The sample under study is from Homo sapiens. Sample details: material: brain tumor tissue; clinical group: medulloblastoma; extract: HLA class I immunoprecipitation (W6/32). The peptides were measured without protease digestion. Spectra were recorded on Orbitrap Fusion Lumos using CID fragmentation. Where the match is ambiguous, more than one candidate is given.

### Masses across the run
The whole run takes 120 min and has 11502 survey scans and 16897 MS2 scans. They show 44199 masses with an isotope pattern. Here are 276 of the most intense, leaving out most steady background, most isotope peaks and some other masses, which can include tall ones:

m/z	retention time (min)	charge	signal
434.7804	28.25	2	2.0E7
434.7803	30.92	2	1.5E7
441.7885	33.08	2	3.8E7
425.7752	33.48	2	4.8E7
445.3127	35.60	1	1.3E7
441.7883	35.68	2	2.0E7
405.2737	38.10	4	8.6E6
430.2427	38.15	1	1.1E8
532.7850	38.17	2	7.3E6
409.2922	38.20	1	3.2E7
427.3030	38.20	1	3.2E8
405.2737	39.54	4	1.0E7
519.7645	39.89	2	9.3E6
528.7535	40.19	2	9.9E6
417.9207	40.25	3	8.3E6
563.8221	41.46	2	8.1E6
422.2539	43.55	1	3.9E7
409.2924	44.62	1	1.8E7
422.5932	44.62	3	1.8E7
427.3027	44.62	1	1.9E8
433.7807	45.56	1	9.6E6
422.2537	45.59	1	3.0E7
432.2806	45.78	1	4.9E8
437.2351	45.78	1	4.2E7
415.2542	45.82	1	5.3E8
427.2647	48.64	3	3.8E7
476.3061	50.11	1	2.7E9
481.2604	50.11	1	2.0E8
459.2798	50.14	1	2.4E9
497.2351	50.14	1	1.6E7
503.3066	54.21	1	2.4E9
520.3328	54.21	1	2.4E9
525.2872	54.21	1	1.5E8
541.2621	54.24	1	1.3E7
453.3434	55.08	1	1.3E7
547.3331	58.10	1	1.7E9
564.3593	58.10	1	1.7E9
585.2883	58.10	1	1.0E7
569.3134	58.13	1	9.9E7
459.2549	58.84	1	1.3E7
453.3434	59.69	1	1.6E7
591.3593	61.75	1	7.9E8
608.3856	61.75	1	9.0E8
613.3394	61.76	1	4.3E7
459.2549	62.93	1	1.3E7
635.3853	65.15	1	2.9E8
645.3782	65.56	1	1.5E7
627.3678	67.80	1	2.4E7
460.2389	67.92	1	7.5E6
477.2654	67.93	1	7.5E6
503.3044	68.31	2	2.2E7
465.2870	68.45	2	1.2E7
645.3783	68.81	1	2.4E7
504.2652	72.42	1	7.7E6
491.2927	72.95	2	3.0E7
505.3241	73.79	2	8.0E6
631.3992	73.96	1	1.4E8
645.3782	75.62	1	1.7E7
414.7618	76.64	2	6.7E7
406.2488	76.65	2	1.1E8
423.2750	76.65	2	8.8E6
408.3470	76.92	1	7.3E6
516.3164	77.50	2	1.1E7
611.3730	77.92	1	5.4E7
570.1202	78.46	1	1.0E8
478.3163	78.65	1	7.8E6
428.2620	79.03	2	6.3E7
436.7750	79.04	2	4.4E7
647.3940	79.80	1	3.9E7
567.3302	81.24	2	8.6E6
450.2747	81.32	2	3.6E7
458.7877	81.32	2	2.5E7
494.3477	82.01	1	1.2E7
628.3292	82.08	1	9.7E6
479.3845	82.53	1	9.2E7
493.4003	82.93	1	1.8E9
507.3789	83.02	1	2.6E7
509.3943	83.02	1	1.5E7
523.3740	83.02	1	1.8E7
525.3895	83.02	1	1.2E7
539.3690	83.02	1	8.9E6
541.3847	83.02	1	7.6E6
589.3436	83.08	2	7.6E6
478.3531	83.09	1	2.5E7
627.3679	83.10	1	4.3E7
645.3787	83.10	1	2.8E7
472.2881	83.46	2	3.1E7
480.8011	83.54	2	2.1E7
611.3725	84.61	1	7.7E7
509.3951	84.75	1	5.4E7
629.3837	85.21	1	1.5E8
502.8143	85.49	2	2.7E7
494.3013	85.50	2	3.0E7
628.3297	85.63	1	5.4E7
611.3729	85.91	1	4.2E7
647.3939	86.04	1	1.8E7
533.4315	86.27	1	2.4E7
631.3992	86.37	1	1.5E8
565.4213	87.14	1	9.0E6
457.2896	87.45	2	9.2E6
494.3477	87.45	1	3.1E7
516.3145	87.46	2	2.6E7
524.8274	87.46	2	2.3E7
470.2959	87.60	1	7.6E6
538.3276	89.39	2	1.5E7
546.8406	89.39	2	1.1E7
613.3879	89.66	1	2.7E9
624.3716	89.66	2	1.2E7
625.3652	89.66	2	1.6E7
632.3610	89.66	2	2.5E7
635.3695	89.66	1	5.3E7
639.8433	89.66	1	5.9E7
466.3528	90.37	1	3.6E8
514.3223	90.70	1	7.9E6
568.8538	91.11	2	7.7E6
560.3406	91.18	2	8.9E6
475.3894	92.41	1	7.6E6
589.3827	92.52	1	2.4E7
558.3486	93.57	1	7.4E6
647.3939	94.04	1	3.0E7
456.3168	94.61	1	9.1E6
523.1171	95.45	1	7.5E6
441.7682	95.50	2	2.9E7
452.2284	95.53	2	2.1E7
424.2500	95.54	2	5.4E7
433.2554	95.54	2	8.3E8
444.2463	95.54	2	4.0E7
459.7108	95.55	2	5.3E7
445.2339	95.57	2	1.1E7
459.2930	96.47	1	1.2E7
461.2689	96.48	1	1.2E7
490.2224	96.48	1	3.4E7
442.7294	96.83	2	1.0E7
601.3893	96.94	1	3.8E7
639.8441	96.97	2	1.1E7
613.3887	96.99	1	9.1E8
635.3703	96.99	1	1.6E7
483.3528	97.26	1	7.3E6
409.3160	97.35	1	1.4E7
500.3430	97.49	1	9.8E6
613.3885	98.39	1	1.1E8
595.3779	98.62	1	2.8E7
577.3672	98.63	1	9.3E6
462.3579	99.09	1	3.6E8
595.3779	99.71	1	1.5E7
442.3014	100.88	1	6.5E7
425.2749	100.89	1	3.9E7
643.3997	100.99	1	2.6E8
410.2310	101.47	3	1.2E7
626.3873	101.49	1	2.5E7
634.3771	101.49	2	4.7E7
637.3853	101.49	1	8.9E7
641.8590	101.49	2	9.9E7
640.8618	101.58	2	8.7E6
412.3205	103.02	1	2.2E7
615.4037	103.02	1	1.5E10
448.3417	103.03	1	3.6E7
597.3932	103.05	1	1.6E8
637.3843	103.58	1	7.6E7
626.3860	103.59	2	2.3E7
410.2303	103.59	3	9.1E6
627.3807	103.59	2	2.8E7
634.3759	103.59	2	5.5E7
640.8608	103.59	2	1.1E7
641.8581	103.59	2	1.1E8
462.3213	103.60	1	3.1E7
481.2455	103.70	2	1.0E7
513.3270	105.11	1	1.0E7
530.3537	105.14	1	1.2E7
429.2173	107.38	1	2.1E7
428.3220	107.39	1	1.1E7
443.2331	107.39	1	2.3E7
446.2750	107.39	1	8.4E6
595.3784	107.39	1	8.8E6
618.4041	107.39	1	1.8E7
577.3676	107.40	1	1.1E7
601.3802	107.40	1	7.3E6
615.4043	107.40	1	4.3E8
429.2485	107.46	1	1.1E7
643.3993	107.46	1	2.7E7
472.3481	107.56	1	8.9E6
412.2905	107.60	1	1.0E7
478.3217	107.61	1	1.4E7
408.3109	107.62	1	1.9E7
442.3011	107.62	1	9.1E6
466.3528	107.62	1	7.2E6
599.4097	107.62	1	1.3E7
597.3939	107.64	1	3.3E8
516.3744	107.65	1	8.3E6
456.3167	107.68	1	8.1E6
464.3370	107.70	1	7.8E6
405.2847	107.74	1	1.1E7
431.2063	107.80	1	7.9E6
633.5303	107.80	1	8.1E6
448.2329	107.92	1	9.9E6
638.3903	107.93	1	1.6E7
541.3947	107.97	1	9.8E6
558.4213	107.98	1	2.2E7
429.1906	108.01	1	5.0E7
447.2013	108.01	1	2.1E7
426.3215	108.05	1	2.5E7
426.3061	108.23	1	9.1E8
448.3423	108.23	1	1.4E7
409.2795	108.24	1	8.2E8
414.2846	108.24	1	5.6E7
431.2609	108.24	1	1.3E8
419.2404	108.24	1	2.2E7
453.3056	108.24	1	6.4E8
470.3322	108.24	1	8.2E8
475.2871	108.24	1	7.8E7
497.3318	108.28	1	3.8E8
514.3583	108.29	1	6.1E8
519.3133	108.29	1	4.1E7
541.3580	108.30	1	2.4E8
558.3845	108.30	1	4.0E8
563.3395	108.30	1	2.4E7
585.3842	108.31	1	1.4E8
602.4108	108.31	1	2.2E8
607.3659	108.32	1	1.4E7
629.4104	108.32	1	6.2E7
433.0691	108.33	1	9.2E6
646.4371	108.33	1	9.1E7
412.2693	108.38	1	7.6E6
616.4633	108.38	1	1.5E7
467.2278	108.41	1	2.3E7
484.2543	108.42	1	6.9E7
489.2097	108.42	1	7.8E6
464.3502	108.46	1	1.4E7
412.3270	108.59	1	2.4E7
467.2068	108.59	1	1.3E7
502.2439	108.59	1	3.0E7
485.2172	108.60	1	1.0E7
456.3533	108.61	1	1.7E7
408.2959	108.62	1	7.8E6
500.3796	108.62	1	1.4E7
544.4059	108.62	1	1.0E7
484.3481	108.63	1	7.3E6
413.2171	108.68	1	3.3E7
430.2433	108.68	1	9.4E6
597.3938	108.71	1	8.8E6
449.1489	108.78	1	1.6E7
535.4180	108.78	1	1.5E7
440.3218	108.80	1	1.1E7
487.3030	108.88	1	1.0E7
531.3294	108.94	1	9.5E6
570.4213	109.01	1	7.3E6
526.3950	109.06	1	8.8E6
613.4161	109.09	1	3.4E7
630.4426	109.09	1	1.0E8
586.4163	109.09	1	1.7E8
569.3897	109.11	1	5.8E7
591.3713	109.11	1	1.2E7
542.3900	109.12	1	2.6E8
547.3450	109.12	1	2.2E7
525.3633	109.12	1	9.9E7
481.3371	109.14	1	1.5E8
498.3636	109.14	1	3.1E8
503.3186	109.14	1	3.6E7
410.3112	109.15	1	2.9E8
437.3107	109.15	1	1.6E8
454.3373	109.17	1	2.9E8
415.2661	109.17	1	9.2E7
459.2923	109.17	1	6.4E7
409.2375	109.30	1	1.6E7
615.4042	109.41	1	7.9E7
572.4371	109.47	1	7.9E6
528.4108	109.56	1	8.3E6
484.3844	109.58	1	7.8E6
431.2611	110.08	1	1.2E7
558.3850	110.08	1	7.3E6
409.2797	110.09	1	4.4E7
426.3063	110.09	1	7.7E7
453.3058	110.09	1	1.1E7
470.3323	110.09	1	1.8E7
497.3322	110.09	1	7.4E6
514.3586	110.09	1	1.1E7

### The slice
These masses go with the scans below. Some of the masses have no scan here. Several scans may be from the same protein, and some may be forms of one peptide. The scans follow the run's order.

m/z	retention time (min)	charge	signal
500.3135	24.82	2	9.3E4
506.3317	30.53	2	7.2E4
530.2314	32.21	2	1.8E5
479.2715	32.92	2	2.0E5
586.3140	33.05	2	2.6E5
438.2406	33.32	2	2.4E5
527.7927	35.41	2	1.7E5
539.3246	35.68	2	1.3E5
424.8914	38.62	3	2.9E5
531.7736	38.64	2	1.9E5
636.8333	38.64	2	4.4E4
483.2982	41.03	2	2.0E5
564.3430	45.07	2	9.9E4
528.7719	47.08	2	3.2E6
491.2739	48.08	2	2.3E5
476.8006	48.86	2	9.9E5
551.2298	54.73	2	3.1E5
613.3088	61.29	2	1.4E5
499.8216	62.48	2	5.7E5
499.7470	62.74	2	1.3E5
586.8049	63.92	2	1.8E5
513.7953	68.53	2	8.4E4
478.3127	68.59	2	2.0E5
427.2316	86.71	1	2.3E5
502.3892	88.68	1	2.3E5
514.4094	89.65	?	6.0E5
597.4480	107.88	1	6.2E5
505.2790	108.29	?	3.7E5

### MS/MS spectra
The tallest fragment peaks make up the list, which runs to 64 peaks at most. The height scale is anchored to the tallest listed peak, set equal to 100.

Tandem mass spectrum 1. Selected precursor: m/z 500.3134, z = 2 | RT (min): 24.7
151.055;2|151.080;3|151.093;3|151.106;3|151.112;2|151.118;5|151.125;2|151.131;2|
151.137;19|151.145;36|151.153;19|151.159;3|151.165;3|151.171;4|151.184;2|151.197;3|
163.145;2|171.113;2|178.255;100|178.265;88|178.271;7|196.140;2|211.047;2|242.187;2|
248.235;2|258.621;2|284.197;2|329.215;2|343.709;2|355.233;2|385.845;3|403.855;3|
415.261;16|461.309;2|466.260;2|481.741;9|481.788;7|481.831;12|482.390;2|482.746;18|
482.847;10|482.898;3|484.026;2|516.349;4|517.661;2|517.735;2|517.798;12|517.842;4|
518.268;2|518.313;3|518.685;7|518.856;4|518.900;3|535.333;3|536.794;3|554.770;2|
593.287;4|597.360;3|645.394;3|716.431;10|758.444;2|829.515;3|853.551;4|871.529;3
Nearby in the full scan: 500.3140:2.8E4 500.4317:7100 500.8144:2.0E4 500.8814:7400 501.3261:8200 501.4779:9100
Likeliest peptide: AVIAELKKQ
Confidence: 0.90
Protein: 60 kDa heat shock protein, mitochondrial (HSPD1, P10809)
Fragment ions: b2 at 171.113, b3 at 284.197, b4 at 355.233, y7(2+) at 415.261, y4 at 516.349, b6 at 597.360, y5 at 645.394, y6 at 716.431, y7 at 829.515, b8 at 853.551

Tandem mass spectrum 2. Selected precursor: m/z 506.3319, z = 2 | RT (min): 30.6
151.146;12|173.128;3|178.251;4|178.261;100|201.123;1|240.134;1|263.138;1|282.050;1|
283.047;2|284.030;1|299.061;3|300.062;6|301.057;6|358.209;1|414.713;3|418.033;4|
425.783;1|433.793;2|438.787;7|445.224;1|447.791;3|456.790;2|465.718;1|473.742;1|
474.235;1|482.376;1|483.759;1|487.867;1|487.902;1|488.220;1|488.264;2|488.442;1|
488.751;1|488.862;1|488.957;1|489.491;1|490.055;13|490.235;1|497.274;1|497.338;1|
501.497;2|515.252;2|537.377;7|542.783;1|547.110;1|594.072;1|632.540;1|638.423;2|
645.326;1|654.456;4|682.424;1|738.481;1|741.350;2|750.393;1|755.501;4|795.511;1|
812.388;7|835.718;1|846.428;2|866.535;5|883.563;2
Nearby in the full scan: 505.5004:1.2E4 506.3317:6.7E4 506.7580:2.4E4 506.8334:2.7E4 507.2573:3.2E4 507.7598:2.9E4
Likeliest peptide: KQTPKVLVV
Confidence: 0.90
Protein: AT-rich interactive domain-containing protein 5B (ARID5B, Q14865)
Fragment ions: b2-NH3 at 240.134, b3 at 358.209, b8-H2O(2+) at 438.787, b8(2+) at 447.791, y6 at 654.456, b6 at 682.424, y7-NH3 at 738.481, y7 at 755.501, b7 at 795.511, y8-NH3 at 866.535, y8 at 883.563

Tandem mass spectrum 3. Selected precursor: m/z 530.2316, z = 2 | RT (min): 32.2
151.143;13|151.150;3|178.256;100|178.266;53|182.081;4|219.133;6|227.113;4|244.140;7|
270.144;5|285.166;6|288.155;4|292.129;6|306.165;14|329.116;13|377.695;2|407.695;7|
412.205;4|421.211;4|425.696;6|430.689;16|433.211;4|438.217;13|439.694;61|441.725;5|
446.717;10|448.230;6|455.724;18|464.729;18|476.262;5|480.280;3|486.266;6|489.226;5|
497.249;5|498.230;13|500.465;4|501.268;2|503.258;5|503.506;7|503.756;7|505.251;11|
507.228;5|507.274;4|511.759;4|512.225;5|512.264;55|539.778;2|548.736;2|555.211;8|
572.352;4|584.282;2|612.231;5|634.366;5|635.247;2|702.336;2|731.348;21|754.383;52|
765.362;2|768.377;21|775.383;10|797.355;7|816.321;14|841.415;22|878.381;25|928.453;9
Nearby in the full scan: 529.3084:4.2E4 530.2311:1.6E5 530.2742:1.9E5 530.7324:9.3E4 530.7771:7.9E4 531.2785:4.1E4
Likeliest peptide: SRFGGPEM[Oxidation]Y
Confidence: 0.99
Protein: E3 ubiquitin-protein ligase DTX3L (DTX3L, Q8TDB6)
Fragment ions: y1 at 182.081, b2-NH3 at 227.113, b2 at 244.140, y2 at 329.116, b8-H2O(2+) at 430.689, b8(2+) at 439.694, b4 at 448.230, precursor-CH4SO(2+) at 498.230, b5 at 505.251, y4 at 555.211, y5 at 612.231, b7 at 731.348, y7 at 816.321, b8 at 878.381
Probable co-eluting peptide: RQPDSGISSI/2 at m/z 530.27, with y2 at 219.133, b2 at 285.166, y3 at 306.165, b4 at 497.249, b5 at 584.282, b7 at 754.383, y8 at 775.383, b8 at 841.415

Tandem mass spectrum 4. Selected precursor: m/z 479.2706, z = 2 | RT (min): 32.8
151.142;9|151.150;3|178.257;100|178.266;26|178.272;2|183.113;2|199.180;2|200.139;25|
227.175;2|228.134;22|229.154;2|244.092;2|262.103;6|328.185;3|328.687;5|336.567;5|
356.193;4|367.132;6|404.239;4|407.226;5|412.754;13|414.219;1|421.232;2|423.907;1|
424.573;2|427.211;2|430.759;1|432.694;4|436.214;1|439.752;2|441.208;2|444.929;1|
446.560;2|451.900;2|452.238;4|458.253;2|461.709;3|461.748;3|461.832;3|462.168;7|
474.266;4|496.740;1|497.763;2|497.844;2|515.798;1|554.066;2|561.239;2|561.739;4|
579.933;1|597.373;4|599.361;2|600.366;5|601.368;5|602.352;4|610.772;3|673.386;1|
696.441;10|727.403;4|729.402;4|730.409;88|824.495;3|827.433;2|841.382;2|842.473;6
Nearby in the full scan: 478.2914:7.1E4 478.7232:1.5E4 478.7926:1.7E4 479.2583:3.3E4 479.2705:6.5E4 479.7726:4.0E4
Likeliest peptide: NIGAKLVQD
Confidence: 0.99
Protein: 60 kDa heat shock protein, mitochondrial (HSPD1, P10809)
Fragment ions: a2 at 200.139, b2 at 228.134, y2-H2O at 244.092, y2 at 262.103, y6-NH3(2+) at 328.687, b4 at 356.193, b8-NH3(2+) at 404.239, b8(2+) at 412.754, b6 at 597.373, y5 at 602.352, y6 at 673.386, b7 at 696.441, y7 at 730.409, b8 at 824.495

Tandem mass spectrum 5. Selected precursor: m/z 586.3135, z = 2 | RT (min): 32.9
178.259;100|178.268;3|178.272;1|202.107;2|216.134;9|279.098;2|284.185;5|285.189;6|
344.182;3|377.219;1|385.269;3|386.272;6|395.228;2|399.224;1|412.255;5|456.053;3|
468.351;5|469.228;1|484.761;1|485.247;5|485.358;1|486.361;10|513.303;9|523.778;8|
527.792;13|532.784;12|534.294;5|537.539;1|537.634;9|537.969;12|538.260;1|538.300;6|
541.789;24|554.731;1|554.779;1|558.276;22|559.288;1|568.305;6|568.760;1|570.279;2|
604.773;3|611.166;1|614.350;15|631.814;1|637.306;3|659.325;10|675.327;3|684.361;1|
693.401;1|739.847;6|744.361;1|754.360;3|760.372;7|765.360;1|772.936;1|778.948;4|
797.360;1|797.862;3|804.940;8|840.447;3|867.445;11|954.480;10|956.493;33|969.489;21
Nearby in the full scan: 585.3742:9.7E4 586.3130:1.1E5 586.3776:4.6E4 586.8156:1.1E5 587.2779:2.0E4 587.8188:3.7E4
Likeliest peptide: SKPVTTPEEIA
Confidence: 0.99
Protein: 60 kDa heat shock protein, mitochondrial (HSPD1, P10809)
Fragment ions: b2 at 216.134, a3 at 285.189, b4-NH3 at 395.228, internal PVTT at 399.224, b4 at 412.255, internal PEEI at 469.228, b9(2+) at 485.247, b5 at 513.303, b10-H2O(2+) at 532.784, b10(2+) at 541.789, y5 at 558.276, b6 at 614.350, y6 at 659.325, y7 at 760.372, b8 at 840.447, y9 at 956.493, b9 at 969.489

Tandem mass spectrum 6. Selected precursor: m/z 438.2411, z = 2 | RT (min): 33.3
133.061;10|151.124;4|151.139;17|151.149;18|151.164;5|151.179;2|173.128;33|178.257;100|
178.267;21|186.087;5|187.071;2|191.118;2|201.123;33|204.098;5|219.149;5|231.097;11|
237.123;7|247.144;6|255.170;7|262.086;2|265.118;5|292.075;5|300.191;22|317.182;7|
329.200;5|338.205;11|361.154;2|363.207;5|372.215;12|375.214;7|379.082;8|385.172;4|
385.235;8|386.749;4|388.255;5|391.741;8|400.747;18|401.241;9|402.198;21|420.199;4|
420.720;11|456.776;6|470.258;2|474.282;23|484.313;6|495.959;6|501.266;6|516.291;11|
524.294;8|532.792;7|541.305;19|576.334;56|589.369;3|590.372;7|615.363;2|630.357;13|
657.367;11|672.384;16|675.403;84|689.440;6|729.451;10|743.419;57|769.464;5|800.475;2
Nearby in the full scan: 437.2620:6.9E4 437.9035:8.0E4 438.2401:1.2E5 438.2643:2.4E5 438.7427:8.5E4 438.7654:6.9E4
Likeliest peptide: AFRVPTAN
Confidence: 0.99
Protein: Glyceraldehyde-3-phosphate dehydrogenase (GAPDH, P04406)
Fragment ions: y1 at 133.061, y2-H2O at 186.087, y2-NH3 at 187.071, a2 at 191.118, y2 at 204.098, b7-H2O(2+) at 363.207, b7(2+) at 372.215, b3 at 375.214, y4-NH3 at 385.172, y4 at 402.198, b4 at 474.282, y5 at 501.266, y6 at 657.367, b6 at 672.384, b7 at 743.419

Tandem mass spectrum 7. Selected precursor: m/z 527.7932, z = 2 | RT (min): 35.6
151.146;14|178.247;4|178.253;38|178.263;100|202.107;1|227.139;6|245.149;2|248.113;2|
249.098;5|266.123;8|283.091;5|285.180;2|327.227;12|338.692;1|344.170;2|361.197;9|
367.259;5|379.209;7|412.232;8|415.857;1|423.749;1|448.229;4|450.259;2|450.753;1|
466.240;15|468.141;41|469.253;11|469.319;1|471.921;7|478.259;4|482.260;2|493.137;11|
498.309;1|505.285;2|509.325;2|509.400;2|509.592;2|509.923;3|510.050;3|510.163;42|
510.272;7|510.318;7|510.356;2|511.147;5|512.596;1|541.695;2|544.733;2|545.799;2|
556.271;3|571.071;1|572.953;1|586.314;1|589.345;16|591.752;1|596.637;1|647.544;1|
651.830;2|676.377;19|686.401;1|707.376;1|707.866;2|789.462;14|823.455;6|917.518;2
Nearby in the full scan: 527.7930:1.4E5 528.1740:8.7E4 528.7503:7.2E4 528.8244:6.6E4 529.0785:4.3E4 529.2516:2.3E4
Likeliest peptide: HQLPLPHNV
Confidence: 0.99
Protein: Hypoxia-inducible factor 1-alpha (HIF1A, Q16665)
Fragment ions: b2-H2O at 248.113, b2-NH3 at 249.098, b2 at 266.123, y6(2+) at 338.692, b3-H2O at 361.197, b3 at 379.209, b7(2+) at 412.232, y4-H2O at 448.229, y8-NH3(2+) at 450.753, y4 at 466.240, b8(2+) at 469.253, b5 at 589.345, y6 at 676.377, b6 at 686.401, y7 at 789.462, b7 at 823.455, y8 at 917.518

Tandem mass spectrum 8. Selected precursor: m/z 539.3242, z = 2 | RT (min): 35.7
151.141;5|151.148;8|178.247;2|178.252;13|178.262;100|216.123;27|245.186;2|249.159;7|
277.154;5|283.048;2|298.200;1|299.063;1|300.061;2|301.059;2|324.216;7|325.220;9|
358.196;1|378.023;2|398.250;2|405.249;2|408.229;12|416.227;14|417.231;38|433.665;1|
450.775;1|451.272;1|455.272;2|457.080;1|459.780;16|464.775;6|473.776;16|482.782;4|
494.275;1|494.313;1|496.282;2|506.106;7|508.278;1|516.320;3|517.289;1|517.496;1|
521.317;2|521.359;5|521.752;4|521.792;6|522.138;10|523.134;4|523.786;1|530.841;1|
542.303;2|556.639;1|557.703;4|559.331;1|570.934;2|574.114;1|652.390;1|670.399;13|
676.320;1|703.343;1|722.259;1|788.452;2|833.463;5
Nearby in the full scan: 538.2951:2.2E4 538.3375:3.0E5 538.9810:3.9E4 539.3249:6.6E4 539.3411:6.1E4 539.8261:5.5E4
Likeliest peptide: RQLGSKYIL
Confidence: 0.99
Protein: 3-hydroxy-3-methylglutaryl-coenzyme A reductase (HMGCR, P04035)
Fragment ions: y2 at 245.186, b3 at 398.250, internal KYI at 405.249, b7-H2O(2+) at 408.229, b7(2+) at 417.231, b4 at 455.272, b8-H2O(2+) at 464.775, b8(2+) at 473.776, b5 at 542.303, b6-H2O at 652.390, b6 at 670.399, b7 at 833.463

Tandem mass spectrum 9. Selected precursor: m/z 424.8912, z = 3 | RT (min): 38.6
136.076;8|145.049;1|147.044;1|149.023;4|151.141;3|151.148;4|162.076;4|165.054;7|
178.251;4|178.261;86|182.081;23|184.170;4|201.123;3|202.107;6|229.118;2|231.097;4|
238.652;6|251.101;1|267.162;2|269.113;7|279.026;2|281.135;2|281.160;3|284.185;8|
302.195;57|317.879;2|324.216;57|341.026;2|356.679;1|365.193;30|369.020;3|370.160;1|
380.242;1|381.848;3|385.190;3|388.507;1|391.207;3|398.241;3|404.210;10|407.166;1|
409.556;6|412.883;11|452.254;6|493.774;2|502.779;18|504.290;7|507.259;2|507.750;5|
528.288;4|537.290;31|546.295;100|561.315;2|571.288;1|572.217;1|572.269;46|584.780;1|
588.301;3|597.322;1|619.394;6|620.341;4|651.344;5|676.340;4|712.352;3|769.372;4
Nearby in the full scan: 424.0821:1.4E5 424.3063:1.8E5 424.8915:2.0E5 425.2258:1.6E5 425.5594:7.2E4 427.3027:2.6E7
Likeliest peptide: SRFLGDKVTSY
Confidence: 0.99
Protein: Basement membrane-specific heparan sulfate proteoglycan core protein (HSPG2, P98160)
Fragment ions: imm. Y at 136.076, y1 at 182.081, y2-H2O at 251.101, y2 at 269.113, b5(2+) at 281.160, y6(2+) at 356.679, y3 at 370.160, y7(2+) at 385.190, b3 at 391.207, b8(2+) at 452.254, b9-H2O(2+) at 493.774, b9(2+) at 502.779, b4 at 504.290, b10-H2O(2+) at 537.290, b10(2+) at 546.295, b5 at 561.315, y5 at 597.322, b6 at 676.340, y6 at 712.352, y7 at 769.372

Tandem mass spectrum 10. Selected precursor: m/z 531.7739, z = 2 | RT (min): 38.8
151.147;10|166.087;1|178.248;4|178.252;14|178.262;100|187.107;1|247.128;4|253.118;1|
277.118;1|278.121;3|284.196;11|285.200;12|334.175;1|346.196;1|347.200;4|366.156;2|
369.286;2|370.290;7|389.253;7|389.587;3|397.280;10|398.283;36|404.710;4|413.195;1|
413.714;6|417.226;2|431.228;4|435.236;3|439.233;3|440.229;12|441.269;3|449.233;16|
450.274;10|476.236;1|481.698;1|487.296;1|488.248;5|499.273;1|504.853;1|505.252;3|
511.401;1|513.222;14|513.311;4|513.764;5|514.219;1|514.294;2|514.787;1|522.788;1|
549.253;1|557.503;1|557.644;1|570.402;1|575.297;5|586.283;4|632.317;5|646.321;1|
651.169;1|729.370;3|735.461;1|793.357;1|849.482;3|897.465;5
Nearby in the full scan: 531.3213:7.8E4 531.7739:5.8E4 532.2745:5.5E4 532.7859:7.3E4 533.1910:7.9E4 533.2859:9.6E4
Likeliest peptide: RIM[Oxidation]GTGPPAF
Confidence: 0.99
Protein: Protein O-mannosyl-transferase TMTC4 (TMTC4, Q5T4D3)
Fragment ions: y1 at 166.087, y3 at 334.175, b8-H2O(2+) at 404.710, b8(2+) at 413.714, b3 at 417.226, y4 at 431.228, b9-H2O(2+) at 440.229, b9(2+) at 449.233, y5 at 488.248, b5 at 575.297, b6 at 632.317, y7 at 646.321, b7 at 729.370, y8 at 793.357, b9 at 897.465

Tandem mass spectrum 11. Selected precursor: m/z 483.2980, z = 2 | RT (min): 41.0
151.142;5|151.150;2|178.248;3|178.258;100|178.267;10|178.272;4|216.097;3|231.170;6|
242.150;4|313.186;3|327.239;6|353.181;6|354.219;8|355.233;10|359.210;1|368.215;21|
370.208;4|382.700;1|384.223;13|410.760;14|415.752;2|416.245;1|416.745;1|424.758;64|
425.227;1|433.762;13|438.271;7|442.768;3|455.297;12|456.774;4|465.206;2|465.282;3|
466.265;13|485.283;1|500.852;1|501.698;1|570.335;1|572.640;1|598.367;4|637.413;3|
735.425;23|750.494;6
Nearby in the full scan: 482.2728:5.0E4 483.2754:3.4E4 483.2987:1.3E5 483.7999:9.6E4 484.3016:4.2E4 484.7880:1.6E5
Likeliest peptide: SQLRLHLV
Confidence: 0.99
Protein: Basement membrane-specific heparan sulfate proteoglycan core protein (HSPG2, P98160)
Fragment ions: b2 at 216.097, y2 at 231.170, b6-H2O(2+) at 359.210, b6(2+) at 368.215, b7-H2O(2+) at 415.752, b7-NH3(2+) at 416.245, b7(2+) at 424.758, b4 at 485.283, b5 at 598.367, y5 at 637.413, b6 at 735.425, y6 at 750.494

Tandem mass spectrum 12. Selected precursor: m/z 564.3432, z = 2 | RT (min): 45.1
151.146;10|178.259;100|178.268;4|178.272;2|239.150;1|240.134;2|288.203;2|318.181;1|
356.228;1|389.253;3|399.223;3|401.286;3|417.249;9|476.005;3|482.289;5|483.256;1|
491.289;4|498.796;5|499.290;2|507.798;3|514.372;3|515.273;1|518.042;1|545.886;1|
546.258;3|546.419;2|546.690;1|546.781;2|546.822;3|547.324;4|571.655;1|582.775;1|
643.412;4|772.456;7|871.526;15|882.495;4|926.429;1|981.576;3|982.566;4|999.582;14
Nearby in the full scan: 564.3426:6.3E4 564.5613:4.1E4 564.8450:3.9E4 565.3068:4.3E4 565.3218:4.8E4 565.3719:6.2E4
Likeliest peptide: KQVEEILRL
Confidence: 0.99
Protein: Unconventional myosin-X (MYO10, Q9HD67)
Fragment ions: b2-H2O at 239.150, b2-NH3 at 240.134, y2 at 288.203, b3 at 356.228, y3 at 401.286, y8-H2O(2+) at 491.289, b8(2+) at 498.796, y4 at 514.372, y5 at 643.412, y6 at 772.456, y7 at 871.526, y8-H2O at 981.576, y8 at 999.582

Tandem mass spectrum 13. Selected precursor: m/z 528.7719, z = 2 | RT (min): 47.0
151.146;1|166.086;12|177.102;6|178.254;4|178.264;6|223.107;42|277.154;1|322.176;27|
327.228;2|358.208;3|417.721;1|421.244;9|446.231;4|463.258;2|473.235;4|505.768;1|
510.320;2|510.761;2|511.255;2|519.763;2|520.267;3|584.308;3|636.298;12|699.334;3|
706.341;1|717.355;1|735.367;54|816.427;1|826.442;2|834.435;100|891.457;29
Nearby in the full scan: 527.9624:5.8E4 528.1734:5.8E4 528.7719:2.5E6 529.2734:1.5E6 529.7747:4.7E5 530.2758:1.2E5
Likeliest peptide: KTQDYVVGF
Confidence: 0.99
Protein: Thioredoxin domain-containing protein 9 (TXNDC9, O14530)
Fragment ions: y1 at 166.086, y2 at 223.107, y3 at 322.176, b3 at 358.208, b7(2+) at 417.721, y4 at 421.244, b8(2+) at 446.231, b4 at 473.235, precursor-H2O(2+) at 519.763, y5 at 584.308, b5 at 636.298, y6 at 699.334, b6-H2O at 717.355, b6 at 735.367, b7-H2O at 816.427, b7 at 834.435, b8 at 891.457

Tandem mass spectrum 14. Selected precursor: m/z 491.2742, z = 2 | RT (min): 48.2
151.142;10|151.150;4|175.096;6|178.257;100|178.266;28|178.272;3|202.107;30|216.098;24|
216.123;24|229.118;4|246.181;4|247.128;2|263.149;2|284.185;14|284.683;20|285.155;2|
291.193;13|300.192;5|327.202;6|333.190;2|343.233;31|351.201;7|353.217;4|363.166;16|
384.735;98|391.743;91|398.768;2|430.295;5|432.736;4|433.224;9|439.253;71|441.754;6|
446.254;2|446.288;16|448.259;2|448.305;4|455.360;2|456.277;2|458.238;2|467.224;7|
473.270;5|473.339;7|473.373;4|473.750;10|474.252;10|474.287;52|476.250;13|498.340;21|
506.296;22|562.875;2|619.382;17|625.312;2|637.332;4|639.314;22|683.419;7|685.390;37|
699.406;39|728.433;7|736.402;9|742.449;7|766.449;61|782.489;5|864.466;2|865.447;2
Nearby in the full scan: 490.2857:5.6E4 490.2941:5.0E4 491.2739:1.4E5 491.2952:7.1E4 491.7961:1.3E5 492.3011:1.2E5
Likeliest peptide: SQFLYPKV
Confidence: 0.99
Protein: Transcription factor JunD (JUND, P17535)
Fragment ions: b2 at 216.098, y2 at 246.181, y3 at 343.233, b3 at 363.166, b7(2+) at 432.736, b4-H2O at 458.238, b4 at 476.250, y4 at 506.296, y5 at 619.382, b5 at 639.314, y6 at 766.449, b7 at 864.466

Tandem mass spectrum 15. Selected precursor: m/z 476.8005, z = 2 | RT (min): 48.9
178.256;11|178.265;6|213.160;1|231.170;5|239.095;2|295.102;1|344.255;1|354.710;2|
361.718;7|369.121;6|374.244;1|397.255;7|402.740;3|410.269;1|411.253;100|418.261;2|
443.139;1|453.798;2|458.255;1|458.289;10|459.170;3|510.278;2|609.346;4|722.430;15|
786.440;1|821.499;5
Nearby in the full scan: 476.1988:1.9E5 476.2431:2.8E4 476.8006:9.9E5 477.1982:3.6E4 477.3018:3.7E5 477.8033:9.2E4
Likeliest peptide: GRAPQVLVL
Confidence: 0.98
Protein: Nucleolar RNA helicase 2 (DDX21, Q9NR30)
Fragment ions: y2-H2O at 213.160, y2 at 231.170, y3 at 344.255, b7(2+) at 361.718, b8-NH3(2+) at 402.740, b8(2+) at 411.253, b5 at 510.278, b6 at 609.346, b7 at 722.430, b8 at 821.499

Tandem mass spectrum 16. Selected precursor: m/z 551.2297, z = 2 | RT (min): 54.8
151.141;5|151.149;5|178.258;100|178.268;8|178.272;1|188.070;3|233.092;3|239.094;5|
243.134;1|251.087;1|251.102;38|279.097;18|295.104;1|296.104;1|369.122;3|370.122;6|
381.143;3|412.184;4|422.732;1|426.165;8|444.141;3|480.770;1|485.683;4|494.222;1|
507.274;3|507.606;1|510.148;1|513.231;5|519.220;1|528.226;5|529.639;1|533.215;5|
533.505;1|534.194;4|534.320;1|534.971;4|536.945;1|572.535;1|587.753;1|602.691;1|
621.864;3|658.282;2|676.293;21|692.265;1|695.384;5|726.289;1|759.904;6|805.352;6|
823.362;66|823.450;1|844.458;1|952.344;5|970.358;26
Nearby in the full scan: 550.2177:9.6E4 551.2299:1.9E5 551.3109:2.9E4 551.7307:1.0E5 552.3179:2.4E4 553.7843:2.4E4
Likeliest peptide: DYFYHDEL
Confidence: 0.99
Protein: Reticulocalbin-2 (RCN2, Q14257)
Fragment ions: y2-H2O at 243.134, a2 at 251.102, b2 at 279.097, y6(2+) at 412.184, b3 at 426.165, b7(2+) at 485.683, y4 at 513.231, y5-H2O at 658.282, y5 at 676.293, b5 at 726.289, y6-H2O at 805.352, y6 at 823.362, b7-H2O at 952.344, b7 at 970.358

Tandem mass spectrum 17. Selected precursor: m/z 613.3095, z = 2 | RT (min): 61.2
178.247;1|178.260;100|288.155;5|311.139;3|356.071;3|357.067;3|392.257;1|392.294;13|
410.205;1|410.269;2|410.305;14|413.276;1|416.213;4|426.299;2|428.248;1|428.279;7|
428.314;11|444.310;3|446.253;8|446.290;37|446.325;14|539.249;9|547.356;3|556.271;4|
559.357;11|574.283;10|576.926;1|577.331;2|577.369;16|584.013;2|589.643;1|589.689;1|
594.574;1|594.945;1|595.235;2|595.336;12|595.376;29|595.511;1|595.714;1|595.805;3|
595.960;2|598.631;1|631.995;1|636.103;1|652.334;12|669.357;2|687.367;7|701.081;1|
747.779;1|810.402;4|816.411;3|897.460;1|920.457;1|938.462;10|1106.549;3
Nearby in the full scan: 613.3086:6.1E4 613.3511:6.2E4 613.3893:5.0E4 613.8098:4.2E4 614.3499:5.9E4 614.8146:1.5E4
Likeliest peptide: YFVELGTQPAT
Confidence: 0.99
Protein: Apolipoprotein A-II (APOA2, P02652)
Fragment ions: y3 at 288.155, b2 at 311.139, b3 at 410.205, y4 at 416.213, b4 at 539.249, y6-H2O at 556.271, y6 at 574.283, b5 at 652.334, y7-H2O at 669.357, y7 at 687.367, b7 at 810.402, y8 at 816.411, y9-H2O at 897.460, b8-H2O at 920.457, b8 at 938.462, b10 at 1106.549

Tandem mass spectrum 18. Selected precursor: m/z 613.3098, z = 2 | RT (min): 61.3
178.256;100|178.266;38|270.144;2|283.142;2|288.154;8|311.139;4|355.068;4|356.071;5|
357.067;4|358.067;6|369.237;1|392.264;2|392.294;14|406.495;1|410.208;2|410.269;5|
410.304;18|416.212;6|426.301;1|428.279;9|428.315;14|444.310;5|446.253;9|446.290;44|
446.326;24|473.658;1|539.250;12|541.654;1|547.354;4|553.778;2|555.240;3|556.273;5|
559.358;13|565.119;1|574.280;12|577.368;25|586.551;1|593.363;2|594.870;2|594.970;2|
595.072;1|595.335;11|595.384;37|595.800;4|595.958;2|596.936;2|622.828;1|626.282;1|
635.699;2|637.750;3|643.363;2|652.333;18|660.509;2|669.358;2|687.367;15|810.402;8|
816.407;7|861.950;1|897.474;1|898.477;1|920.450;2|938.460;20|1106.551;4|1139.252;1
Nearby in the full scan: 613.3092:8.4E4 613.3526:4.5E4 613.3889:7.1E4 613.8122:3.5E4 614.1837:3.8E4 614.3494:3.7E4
Same precursor as scan 17 and at about the same time. The peaks in common include scan 17's b7, b8, b10, y3, y4, y6, y7 and y8.
Likeliest peptide: YFVELGTQPAT
Confidence: 0.99
Protein: Apolipoprotein A-II (APOA2, P02652)
Fragment ions: y3-H2O at 270.144, a2 at 283.142, y3 at 288.154, b2 at 311.139, b3 at 410.208, y4 at 416.212, b4 at 539.250, y6-H2O at 556.273, y6 at 574.280, b5 at 652.333, y7-H2O at 669.358, y7 at 687.367, b7 at 810.402, y8 at 816.407, y9-H2O at 897.474, y9-H2O iso1 at 898.477, b8-H2O at 920.450, b8 at 938.460, b10 at 1106.551

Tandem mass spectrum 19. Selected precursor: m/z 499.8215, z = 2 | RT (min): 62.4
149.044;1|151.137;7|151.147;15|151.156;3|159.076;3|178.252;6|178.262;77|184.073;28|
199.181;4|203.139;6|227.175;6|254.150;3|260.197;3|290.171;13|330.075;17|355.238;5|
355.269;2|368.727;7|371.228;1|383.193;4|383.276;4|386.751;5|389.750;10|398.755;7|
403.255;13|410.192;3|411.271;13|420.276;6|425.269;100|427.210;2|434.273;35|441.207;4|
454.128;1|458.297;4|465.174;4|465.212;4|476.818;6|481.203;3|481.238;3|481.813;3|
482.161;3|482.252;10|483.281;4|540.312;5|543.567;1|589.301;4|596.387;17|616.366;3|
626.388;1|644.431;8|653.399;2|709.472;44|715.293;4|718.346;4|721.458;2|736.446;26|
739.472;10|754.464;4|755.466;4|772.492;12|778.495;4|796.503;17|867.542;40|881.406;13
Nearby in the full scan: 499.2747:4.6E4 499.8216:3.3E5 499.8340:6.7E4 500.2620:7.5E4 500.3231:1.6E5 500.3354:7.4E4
Likeliest peptide: RILGGVISAI
Confidence: 0.99
Protein: Calpain small subunit 1 (CAPNS1, P04632)
Fragment ions: internal SA at 159.076, internal IL-CO at 199.181, y2 at 203.139, internal IL at 227.175, y3 at 290.171, b7(2+) at 355.238, b3 at 383.276, b8-H2O(2+) at 389.750, b8(2+) at 398.755, y4 at 403.255, b9-H2O(2+) at 425.269, b9(2+) at 434.273, b6 at 596.387, y7 at 616.366, b7 at 709.472, b8-H2O at 778.495, b8 at 796.503, b9 at 867.542
Probable co-eluting peptide: GLLSAM[Oxidation]EYV/2 at m/z 499.75, with b4 at 371.228, y3 at 410.192, b6 at 589.301, y6 at 715.293, b7 at 718.346, b8 at 881.406

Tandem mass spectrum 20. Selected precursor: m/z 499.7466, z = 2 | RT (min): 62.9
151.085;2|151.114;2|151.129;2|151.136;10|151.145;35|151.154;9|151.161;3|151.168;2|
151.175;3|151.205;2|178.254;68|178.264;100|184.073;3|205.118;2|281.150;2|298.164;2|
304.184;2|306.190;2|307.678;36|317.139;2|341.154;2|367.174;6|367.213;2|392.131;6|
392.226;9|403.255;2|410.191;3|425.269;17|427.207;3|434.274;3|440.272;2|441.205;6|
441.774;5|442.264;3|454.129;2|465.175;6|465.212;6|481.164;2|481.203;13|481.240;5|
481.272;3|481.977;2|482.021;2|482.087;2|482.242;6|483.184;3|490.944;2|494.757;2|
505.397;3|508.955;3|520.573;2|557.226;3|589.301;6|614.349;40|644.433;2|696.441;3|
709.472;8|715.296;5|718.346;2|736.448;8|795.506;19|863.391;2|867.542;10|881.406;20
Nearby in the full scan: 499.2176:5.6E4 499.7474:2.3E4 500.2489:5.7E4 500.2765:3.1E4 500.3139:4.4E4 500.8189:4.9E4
Likeliest peptide: GLLSAM[Oxidation]EYV
Confidence: 0.90
Protein: Signal transducer and activator of transcription 3 (STAT3, P40763)
Fragment ions: y2 at 281.150, y3 at 410.191, b5 at 442.264, y4 at 557.226, b6 at 589.301, y6 at 715.296, b7 at 718.346, b8-H2O at 863.391, b8 at 881.406

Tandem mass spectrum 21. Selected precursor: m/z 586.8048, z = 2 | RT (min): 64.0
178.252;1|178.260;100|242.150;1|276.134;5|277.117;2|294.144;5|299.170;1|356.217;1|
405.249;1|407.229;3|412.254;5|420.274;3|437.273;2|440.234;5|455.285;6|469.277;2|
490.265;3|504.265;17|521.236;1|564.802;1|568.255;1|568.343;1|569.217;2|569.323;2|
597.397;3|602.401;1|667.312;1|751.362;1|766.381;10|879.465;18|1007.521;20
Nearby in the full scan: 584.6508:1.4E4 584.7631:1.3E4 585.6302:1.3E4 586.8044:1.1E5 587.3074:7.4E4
Likeliest peptide: KLYDM[Oxidation]VLQF
Confidence: 0.99
Protein: Negative elongation factor B (NELFB, Q8WX92)
Fragment ions: y2-H2O at 276.134, y2-NH3 at 277.117, y2 at 294.144, b3 at 405.249, y3 at 407.229, b7(2+) at 440.234, b8(2+) at 504.265, b5 at 667.312, b6 at 766.381, b7 at 879.465, b8 at 1007.521

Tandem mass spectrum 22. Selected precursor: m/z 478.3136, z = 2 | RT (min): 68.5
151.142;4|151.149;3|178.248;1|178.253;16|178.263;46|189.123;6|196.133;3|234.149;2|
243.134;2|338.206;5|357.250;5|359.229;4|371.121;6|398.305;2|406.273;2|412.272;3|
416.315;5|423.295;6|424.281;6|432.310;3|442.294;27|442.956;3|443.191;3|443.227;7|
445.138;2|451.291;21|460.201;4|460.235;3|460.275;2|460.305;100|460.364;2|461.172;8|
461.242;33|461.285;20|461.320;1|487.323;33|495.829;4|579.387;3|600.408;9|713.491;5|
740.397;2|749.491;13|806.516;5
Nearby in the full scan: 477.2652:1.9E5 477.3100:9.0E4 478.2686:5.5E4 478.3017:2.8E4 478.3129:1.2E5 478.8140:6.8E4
Likeliest peptide: ELLIKGLGL
Confidence: 0.99
Protein: Alpha-methylacyl-CoA racemase (AMACR, Q9UHK6)
Fragment ions: y2 at 189.123, b2 at 243.134, b3-H2O at 338.206, y7(2+) at 357.250, y4 at 359.229, b4-H2O at 451.291, y5 at 487.323, b5-H2O at 579.387, y6 at 600.408, y7 at 713.491, b7-H2O at 749.491, b8-H2O at 806.516

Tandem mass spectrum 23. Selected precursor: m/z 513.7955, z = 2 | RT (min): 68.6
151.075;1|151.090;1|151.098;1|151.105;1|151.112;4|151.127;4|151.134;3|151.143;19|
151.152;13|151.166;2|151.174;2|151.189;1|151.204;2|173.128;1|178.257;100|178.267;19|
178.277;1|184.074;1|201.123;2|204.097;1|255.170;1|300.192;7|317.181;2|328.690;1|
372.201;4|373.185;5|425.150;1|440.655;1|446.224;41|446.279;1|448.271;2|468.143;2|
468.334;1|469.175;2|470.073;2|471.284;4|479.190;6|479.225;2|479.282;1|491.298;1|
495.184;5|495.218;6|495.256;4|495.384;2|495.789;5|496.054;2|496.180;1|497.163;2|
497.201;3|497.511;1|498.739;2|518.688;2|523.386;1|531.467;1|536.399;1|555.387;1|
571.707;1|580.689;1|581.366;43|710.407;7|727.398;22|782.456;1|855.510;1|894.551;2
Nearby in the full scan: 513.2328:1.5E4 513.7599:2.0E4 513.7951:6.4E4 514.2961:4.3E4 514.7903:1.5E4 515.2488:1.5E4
Likeliest peptide: SIVPALEIAN
Confidence: 0.95
Protein: 60 kDa heat shock protein, mitochondrial (HSPD1, P10809)
Fragment ions: a2 at 173.128, b2 at 201.123, y2 at 204.097, b3 at 300.192, y3 at 317.181, y4 at 446.224, b6 at 581.366, b7 at 710.407, y7 at 727.398

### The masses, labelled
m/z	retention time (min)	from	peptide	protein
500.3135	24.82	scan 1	AVIAELKKQ	HSPD1
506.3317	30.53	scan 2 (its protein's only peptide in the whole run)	KQTPKVLVV	ARID5B (rests on one peptide)
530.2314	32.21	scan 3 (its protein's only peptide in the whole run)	SRFGGPEM[Oxidation]Y	DTX3L (rests on one peptide)
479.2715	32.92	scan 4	NIGAKLVQD	HSPD1
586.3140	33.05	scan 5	SKPVTTPEEIA	HSPD1
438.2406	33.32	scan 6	AFRVPTAN	GAPDH
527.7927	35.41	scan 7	HQLPLPHNV	HIF1A
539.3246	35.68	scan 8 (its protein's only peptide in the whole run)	RQLGSKYIL	HMGCR (rests on one peptide)
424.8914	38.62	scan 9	SRFLGDKVTSY	HSPG2
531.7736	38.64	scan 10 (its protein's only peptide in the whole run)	RIM[Oxidation]GTGPPAF	TMTC4 (rests on one peptide)
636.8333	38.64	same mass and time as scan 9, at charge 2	SRFLGDKVTSY	HSPG2
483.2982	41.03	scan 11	SQLRLHLV	HSPG2
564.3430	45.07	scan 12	KQVEEILRL	MYO10
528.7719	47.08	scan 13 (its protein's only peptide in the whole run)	KTQDYVVGF	TXNDC9 (rests on one peptide)
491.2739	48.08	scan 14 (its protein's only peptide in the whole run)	SQFLYPKV	JUND (rests on one peptide)
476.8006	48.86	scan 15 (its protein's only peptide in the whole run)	GRAPQVLVL	DDX21 (rests on one peptide)
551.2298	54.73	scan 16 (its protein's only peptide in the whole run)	DYFYHDEL	RCN2 (rests on one peptide)
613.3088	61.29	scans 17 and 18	YFVELGTQPAT	APOA2
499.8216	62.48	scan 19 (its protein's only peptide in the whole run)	RILGGVISAI	CAPNS1 (rests on one peptide)
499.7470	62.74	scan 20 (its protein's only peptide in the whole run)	GLLSAM[Oxidation]EYV	STAT3 (rests on one peptide)
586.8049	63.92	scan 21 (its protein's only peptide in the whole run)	KLYDM[Oxidation]VLQF	NELFB (rests on one peptide)
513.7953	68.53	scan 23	SIVPALEIAN	HSPD1
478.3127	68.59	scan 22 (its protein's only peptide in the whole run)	ELLIKGLGL	AMACR (rests on one peptide)
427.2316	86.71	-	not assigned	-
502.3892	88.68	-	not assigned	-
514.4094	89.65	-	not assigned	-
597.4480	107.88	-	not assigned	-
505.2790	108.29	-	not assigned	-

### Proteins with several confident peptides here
- Scans 1, 4, 5 and 23: 4 peptides of 60 kDa heat shock protein, mitochondrial (HSPD1, P10809). These scans cover residues 92-100, 150-169 and 256-265 of its 573 residues.
- Scans 9 and 11: 2 peptides of Basement membrane-specific heparan sulfate proteoglycan core protein (HSPG2, P98160). These scans cover residues 995-1005 and 2974-2981 of its 4391 residues.